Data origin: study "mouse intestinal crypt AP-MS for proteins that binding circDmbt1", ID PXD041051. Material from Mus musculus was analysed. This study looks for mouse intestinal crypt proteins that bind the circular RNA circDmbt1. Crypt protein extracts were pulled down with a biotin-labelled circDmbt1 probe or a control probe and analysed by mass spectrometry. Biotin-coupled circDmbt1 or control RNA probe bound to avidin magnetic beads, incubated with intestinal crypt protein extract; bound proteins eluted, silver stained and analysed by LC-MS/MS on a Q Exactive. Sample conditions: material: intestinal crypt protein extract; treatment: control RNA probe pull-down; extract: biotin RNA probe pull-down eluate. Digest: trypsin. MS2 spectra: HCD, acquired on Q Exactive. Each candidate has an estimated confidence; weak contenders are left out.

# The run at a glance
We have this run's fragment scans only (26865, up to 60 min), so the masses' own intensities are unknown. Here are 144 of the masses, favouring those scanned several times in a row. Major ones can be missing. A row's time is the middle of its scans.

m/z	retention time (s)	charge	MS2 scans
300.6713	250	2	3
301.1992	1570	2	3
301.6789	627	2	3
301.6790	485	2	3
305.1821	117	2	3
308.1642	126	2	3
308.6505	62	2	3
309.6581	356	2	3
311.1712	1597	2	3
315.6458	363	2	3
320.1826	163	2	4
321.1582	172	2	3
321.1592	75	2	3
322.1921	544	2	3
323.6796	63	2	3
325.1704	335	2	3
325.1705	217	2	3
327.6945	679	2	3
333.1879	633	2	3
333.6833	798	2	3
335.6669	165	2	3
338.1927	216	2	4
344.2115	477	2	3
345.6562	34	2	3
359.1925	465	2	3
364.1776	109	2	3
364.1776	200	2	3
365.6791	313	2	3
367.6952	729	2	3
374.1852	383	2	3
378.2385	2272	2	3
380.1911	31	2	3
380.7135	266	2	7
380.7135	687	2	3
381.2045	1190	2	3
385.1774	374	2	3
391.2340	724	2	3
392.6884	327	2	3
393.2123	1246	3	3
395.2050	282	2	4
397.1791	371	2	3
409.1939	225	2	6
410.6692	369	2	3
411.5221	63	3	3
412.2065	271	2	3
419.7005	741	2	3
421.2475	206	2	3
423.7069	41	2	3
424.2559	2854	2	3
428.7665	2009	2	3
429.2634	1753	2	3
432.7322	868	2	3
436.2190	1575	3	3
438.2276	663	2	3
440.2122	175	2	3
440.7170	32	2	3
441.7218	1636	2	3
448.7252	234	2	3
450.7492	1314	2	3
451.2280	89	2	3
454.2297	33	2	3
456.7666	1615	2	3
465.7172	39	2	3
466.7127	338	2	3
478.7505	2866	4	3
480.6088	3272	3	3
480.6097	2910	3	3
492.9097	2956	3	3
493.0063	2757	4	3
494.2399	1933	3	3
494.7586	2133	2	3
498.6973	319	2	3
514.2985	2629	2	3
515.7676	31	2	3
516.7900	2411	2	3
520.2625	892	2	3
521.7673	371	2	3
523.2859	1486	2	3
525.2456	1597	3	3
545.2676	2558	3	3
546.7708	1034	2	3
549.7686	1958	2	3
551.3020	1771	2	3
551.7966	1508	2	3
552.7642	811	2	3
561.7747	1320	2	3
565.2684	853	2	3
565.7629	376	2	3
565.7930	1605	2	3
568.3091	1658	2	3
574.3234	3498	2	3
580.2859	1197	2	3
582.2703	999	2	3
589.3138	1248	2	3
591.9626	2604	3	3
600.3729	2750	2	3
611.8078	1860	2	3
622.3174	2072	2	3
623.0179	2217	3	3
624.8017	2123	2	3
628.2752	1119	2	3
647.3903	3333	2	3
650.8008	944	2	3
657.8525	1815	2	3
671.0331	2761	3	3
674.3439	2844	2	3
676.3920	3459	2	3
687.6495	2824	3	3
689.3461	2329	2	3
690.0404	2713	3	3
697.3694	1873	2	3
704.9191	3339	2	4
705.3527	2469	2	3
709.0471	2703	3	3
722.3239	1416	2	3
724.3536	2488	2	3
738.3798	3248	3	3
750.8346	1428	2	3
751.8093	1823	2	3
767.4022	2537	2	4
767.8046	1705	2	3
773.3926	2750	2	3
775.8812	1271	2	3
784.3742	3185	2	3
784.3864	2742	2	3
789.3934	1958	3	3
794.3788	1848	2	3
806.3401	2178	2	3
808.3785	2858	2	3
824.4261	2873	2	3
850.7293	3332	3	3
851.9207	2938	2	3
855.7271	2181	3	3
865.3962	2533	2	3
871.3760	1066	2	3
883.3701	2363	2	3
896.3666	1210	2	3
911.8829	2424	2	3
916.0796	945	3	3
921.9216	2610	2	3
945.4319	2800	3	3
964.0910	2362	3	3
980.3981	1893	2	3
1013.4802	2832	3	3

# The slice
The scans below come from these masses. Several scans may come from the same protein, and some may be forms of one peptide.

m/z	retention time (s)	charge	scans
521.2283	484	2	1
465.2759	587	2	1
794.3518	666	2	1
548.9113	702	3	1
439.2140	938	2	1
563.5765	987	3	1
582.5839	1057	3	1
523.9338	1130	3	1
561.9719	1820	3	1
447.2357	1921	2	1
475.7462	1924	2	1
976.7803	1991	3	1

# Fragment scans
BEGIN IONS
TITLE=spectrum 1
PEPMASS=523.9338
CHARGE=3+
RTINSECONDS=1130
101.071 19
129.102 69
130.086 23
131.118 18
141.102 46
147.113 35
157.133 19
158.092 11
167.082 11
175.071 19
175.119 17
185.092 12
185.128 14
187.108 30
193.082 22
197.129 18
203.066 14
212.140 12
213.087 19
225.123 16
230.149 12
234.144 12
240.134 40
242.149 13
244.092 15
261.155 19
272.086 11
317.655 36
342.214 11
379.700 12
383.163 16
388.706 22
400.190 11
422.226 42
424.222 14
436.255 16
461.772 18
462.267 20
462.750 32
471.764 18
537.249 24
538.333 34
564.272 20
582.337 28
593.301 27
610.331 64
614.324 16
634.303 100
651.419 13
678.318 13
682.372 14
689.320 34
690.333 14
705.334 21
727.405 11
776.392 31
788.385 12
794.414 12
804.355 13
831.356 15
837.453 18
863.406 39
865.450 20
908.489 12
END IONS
Likeliest peptide: QDRPLPSAAPDSTSK, probability 99%
Source protein: Sterol O-acyltransferase 2 (Soat2, O88908)
Labelled peaks:
ion	m/z
a1	101.071
y1-H2O	129.102
y1-NH3	130.086
y1	147.113
internal PS-H2O	167.082
internal DS-CO	175.071
internal PS	185.092
internal DS	203.066
internal PD	213.087
y2	234.144
internal AAP	240.134
b2	244.092
y6++	317.655
b3-NH3	383.163
b7-H2O++	388.706
b3	400.190
y4	422.226
b8-H2O++	424.222
y5	537.249
a5	582.337
b5-NH3	593.301
b5	610.331
y6	634.303
y7	705.334
b7	794.414
a8	837.453
y9	863.406
b8	865.450

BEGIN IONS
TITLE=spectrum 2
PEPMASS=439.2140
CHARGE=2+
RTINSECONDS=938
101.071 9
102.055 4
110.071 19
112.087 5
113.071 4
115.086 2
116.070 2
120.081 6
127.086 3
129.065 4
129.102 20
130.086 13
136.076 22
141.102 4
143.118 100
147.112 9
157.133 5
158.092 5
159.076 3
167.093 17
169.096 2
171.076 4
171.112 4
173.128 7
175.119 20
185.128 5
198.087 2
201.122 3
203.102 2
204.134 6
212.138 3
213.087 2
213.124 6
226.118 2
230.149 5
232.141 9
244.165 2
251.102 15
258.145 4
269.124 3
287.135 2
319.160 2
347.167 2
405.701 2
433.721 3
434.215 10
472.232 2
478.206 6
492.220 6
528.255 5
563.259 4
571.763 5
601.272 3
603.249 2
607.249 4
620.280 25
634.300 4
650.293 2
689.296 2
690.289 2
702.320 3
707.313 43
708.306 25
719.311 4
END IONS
Likeliest peptide: (+57.02)-ISGAGMER, probability 85%
Source protein: Heterogeneous nuclear ribonucleoprotein M (Hnrnpm, Q9D0E1)
Labelled peaks:
ion	m/z
internal GA-CO	101.071
immonium E	102.055
immonium R-NH3	112.087
internal GA	129.065
a1	143.118
y1-NH3	158.092
b1	171.112
y1	175.119
a2	230.149
b2	258.145
y2-NH3	287.135
y4	492.220
y5	563.259
y6-NH3	603.249
y6	620.280
y7-H2O	689.296
y7-NH3	690.289
y7	707.313

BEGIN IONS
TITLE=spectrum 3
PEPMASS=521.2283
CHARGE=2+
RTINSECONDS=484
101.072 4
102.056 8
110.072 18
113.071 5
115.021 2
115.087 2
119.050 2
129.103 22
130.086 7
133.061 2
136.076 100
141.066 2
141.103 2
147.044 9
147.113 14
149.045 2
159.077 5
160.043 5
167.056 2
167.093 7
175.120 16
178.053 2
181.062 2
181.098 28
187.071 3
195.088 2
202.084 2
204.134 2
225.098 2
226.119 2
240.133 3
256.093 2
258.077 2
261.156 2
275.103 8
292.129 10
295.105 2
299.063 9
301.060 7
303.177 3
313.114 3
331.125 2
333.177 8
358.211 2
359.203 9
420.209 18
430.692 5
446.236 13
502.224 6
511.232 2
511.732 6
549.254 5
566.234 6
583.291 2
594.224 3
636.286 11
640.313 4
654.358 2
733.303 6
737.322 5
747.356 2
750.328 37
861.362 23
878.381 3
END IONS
Likeliest peptide: YQNSESGEK, probability 99%
Source protein: Y-box-binding protein 1 (Ybx1, P62960)
Labelled peaks:
ion	m/z
immonium Q	101.072
immonium E	102.056
y1-H2O	129.103
y1-NH3	130.086
immonium Y	136.076
y1	147.113
internal GE-CO	159.077
internal GE	187.071
internal NS	202.084
b2-NH3	275.103
b2	292.129
internal NSE-H2O	313.114
internal NSE	331.125
y3	333.177
y4	420.209
y8-H2O++	430.692
y5	549.254
y6	636.286
y7-NH3	733.303
y7	750.328
y8-NH3	861.362
y8	878.381

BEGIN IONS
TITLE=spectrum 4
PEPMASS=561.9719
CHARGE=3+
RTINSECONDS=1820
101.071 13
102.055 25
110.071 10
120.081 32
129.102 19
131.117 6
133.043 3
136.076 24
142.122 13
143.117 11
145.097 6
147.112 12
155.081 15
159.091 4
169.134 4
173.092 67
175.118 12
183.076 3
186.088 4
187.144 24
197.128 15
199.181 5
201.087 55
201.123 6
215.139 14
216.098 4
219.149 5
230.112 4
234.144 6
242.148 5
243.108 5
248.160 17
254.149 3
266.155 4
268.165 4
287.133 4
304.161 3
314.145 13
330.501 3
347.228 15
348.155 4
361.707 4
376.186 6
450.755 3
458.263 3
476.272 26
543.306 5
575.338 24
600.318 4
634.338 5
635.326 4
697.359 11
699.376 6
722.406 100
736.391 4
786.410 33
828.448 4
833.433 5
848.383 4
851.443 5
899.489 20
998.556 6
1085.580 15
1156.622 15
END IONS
Likeliest peptide: ITANQASVISHQSLSK, probability 99%
Source protein: Hepatocyte nuclear factor 4-gamma (Hnf4g, Q9WUU6)
Labelled peaks:
ion	m/z
immonium Q	101.071
immonium H	110.071
y1-H2O	129.102
y1	147.112
a2	187.144
b2-H2O	197.128
b2	215.139
y2	234.144
b3-H2O	268.165
internal TAN	287.133
internal ANQ	314.145
y3	347.228
y10++	543.306
y12-NH3++	634.338
y6	699.376
y7	786.410
y8	899.489
y9	998.556
y10	1085.580
y11	1156.622

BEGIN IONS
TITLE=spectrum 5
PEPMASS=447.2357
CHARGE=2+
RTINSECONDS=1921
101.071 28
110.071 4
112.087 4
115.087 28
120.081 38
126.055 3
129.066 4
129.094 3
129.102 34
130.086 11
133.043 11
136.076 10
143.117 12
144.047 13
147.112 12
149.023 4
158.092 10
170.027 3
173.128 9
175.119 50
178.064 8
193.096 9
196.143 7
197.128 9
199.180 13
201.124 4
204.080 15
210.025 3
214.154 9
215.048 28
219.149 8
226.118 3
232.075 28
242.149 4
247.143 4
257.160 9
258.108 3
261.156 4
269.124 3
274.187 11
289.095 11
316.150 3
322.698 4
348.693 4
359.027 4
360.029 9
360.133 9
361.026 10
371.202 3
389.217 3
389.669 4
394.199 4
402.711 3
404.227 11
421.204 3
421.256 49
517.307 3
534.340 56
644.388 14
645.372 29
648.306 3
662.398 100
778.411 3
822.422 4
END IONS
Likeliest peptide: AC(+57.02)QIFVR, probability 99%
Source protein: Heterogeneous nuclear ribonucleoprotein M (Hnrnpm, Q9D0E1)
Labelled peaks:
ion	m/z
immonium Q	101.071
immonium R-NH3	112.087
immonium F	120.081
immonium C(cam)	133.043
y1-NH3	158.092
y1	175.119
a2	204.080
internal QI-CO	214.154
internal FV-CO	219.149
b2	232.075
internal QI	242.149
internal FV	247.143
y2-NH3	257.160
y2	274.187
internal C(+57.02)Q	289.095
b3	360.133
internal QIF	389.217
y3-NH3	404.227
y3	421.256
y4-NH3	517.307
y4	534.340
y5-NH3	645.372
y5	662.398
y6	822.422

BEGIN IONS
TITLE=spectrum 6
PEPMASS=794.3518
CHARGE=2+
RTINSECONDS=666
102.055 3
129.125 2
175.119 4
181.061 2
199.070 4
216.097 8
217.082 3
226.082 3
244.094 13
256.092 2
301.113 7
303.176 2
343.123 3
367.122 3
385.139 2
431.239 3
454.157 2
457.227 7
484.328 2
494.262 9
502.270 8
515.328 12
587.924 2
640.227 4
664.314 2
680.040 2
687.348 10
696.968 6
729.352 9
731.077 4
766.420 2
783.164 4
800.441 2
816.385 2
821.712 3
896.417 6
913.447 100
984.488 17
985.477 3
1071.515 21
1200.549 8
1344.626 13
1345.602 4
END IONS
Likeliest peptide: NEGSESAPEGQAQQR, probability 99%
Source protein: Y-box-binding protein 1 (Ybx1, P62960)
Labelled peaks:
ion	m/z
immonium E	102.055
y1	175.119
internal SE-H2O	199.070
a2	216.097
internal SE	217.082
b2-H2O	226.082
b2	244.094
b3	301.113
y2	303.176
y3	431.239
y8++	457.227
y4	502.270
y6	687.348
y7	816.385
y8-NH3	896.417
y8	913.447
y9	984.488
y10	1071.515
y11	1200.549
y13	1344.626

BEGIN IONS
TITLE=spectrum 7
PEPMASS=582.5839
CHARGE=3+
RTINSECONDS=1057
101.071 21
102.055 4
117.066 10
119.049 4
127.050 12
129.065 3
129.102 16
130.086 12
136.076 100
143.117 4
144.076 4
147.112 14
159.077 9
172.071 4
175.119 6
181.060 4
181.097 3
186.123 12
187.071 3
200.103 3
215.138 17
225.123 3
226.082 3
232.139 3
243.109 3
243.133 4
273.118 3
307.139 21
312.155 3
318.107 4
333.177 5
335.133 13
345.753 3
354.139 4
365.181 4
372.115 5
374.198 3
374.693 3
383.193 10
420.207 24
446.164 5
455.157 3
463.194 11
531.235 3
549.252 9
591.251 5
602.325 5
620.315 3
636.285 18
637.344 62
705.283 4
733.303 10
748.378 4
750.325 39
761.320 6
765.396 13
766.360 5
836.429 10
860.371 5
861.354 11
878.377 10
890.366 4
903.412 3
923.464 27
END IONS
Relative to scan 3, this peptide measures about 704.29 Da heavier. Shared peaks include that scan's y1, y3, y4, y5, y6, y7 and y8.
Likeliest peptide: (+57.02)-NYQQNYQNSESGEK, probability 85%
Source protein: Y-box-binding protein 1 (Ybx1, P62960)
Labelled peaks:
ion	m/z
immonium Q	101.071
immonium E	102.055
y1-H2O	129.102
y1-NH3	130.086
immonium Y	136.076
a1	144.076
y1	147.112
internal GE-CO	159.077
b1	172.071
internal GE	187.071
internal QN	243.109
a2	307.139
b2-NH3	318.107
y3	333.177
b2	335.133
y4	420.207
b3-NH3	446.164
b3	463.194
y5-H2O	531.235
y5	549.252
b4	591.251
y6	636.285
b5	705.283
y7-NH3	733.303
y7	750.325
y8-H2O	860.371
y8-NH3	861.354
y8	878.377

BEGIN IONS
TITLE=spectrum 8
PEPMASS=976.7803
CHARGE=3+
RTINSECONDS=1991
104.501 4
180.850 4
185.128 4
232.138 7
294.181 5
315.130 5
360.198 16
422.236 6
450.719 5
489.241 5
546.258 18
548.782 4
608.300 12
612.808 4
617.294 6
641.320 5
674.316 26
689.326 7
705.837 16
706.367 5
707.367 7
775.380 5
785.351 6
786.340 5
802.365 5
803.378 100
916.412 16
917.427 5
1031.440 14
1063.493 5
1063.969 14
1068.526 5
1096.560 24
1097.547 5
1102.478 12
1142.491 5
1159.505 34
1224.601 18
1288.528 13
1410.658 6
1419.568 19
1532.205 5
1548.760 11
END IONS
Likeliest peptide: RPQYSNPPVQGEVMENADNQGAGEQGR, probability 90%
Source protein: a variant or close relative of Y-box-binding protein 1 (Ybx1, P62960)
Labelled peaks:
ion	m/z
y2	232.138
internal PPV	294.181
y3	360.198
internal PPVQ	422.236
y4	489.241
y5	546.258
internal PPVQGE	608.300
b11++	612.808
y6	617.294
y7	674.316
y8-NH3	785.351
y9	916.412
y10	1031.440
b19++	1063.969
y11	1102.478
b11	1224.601

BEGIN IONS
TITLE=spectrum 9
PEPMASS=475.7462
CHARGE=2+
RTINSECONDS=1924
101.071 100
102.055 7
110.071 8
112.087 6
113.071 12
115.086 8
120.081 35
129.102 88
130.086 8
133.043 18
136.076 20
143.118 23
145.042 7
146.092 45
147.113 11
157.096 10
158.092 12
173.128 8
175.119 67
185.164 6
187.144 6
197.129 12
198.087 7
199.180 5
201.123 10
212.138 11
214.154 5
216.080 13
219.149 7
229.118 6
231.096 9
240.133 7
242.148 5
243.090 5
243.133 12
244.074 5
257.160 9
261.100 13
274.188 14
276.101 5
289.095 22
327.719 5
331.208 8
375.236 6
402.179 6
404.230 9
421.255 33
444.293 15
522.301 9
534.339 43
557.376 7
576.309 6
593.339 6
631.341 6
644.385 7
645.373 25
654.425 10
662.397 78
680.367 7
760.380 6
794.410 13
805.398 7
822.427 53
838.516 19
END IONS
Compared with scan 5, this peptide measures about 57.02 Da heavier. Shared peaks include scan 5's y1, y2, y3, y4, y5 and y6. Shifted by that mass: that scan's b2 to 289.095.
Likeliest peptide: (+57.02)-AC(+57.02)QIFVR, probability 90%
Source protein: Heterogeneous nuclear ribonucleoprotein M (Hnrnpm, Q9D0E1)
Labelled peaks:
ion	m/z
a1	101.071
immonium R-NH3	112.087
immonium F	120.081
immonium C(cam)	133.043
y1-NH3	158.092
y1	175.119
internal QI-CO	214.154
internal QI	242.148
y2-NH3	257.160
a2	261.100
y2	274.188
b2	289.095
internal C(+57.02)QI	402.179
y3-NH3	404.230
y3	421.255
y4	534.339
y5-NH3	645.373
y5	662.397
y6-NH3	805.398
y6	822.427

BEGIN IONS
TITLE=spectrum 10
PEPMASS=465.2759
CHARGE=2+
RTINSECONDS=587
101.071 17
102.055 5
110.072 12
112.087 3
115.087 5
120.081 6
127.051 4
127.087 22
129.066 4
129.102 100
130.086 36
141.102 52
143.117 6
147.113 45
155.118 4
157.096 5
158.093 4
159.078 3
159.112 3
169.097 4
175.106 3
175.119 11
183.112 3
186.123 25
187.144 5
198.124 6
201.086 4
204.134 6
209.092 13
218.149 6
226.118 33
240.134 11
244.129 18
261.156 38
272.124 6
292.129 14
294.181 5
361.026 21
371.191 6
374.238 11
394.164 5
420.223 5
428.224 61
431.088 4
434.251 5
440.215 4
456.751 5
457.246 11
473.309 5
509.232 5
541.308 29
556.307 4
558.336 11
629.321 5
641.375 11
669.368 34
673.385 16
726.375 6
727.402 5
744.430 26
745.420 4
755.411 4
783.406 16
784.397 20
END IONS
Likeliest peptide: (+57.02)-KAAEVLNK, probability 85%
Source protein: Heterogeneous nuclear ribonucleoprotein M (Hnrnpm, Q9D0E1)
Labelled peaks:
ion	m/z
immonium E	102.055
y1-H2O	129.102
y1-NH3	130.086
y1	147.113
b1	186.123
b2-NH3	240.134
y2-NH3	244.129
y2	261.156
internal AAE	272.124
internal AAEV	371.191
y3	374.238
b4-NH3	440.215
b4	457.246
y4	473.309
b5	556.307
y6	673.385
y7-NH3	727.402
y7	744.430

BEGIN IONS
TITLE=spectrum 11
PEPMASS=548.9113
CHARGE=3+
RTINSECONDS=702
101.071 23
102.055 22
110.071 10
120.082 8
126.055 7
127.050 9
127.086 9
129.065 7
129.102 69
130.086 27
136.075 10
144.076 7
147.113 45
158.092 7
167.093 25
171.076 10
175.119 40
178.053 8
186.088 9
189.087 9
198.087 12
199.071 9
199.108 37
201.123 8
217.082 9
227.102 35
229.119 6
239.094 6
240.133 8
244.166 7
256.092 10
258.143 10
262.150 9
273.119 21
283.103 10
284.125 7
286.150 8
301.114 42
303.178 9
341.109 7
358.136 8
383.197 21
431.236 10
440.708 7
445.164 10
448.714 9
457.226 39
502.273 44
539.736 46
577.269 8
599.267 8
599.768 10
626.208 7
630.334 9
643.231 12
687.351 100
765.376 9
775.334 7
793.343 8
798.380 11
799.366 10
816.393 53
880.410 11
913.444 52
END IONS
Relative to scan 6, this peptide measures about 57.02 Da heavier. Recurring here: scan 6's y1, y2, y3, y4, y6, y7, y8 and y8++. Shifted by that mass: that scan's b2 to 301.114, b3 to 358.136.
Likeliest peptide: (+57.02)-NEGSESAPEGQAQQR, probability 65%; alternatively NE(+57.02)GSESAPEGQAQQR, probability 5%
Source protein: Y-box-binding protein 1 (Ybx1, P62960), if the peptide is right
Labelled peaks (best match):
ion	m/z
immonium Q	101.071
immonium E	102.055
a1	144.076
y1-NH3	158.092
y1	175.119
internal GQ	186.088
internal SE-CO	189.087
internal SE-H2O	199.071
internal PE-CO	199.108
internal SE	217.082
internal PE	227.102
a2	273.119
b2-H2O	283.103
internal PEG	284.125
y2-NH3	286.150
b2	301.114
y2	303.178
b3-NH3	341.109
b3	358.136
y3	431.236
b4	445.164
y8-NH3++	448.714
y8++	457.226
y4	502.273
y5	630.334
b6-H2O	643.231
y6	687.351
y7-H2O	798.380
y7-NH3	799.366
y7	816.393
y8	913.444

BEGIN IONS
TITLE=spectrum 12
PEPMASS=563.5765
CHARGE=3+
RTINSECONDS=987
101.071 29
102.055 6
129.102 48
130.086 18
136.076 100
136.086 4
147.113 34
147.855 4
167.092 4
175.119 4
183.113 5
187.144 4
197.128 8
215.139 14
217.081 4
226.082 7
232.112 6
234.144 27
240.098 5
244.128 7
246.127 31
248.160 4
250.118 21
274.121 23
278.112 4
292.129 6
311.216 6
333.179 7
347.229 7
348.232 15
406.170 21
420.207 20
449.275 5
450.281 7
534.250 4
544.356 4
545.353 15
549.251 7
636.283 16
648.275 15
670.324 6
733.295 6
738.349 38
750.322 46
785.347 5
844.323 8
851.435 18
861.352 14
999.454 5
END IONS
Relative to scan 7, the neutral mass is about 57.02 Da lighter. The peaks in common include that scan's y1, y3, y4, y5, y6 and y7. Moved by the same mass: that scan's b2 to 278.112, b3 to 406.170, b5 to 648.275.
Likeliest peptide: NYQQNYQNSESGEK, probability 99%
Source protein: Y-box-binding protein 1 (Ybx1, P62960)
Labelled peaks:
ion	m/z
immonium Q	101.071
immonium E	102.055
y1-H2O	129.102
y1-NH3	130.086
immonium Y	136.076
y1	147.113
y3++	167.092
internal SE	217.081
a2	250.118
b2	278.112
internal YQ	292.129
y3	333.179
b3	406.170
y4	420.207
y5	549.251
y6	636.283
b5	648.275
y7-NH3	733.295
y7	750.322
y8-NH3	861.352

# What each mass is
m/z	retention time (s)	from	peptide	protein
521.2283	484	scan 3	YQNSESGEK	Ybx1
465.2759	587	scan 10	(+57.02)-KAAEVLNK	Hnrnpm
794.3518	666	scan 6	NEGSESAPEGQAQQR	Ybx1
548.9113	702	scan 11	(+57.02)-NEGSESAPEGQAQQR (uncertain)	Ybx1, if the peptide is right
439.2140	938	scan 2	(+57.02)-ISGAGMER	Hnrnpm
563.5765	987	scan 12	NYQQNYQNSESGEK	Ybx1
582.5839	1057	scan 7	(+57.02)-NYQQNYQNSESGEK	Ybx1
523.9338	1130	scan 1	QDRPLPSAAPDSTSK	Soat2
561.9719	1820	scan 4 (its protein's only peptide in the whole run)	ITANQASVISHQSLSK	Hnf4g (rests on one peptide)
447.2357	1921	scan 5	AC(+57.02)QIFVR	Hnrnpm
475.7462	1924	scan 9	(+57.02)-AC(+57.02)QIFVR	Hnrnpm
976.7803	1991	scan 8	RPQYSNPPVQGEVMENADNQGAGEQGR	a variant or close relative of Ybx1

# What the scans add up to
- Scans 2, 5, 9 and 10: 3 peptides of Heterogeneous nuclear ribonucleoprotein M (Hnrnpm, Q9D0E1). These scans cover residues 126-133, 410-417 and 651-657 of its 729 residues.
- Scans 3, 6, 7, 8 and 12: 4 peptides of Y-box-binding protein 1 (Ybx1, P62960) or of its close relatives. Scan 11 may belong here too.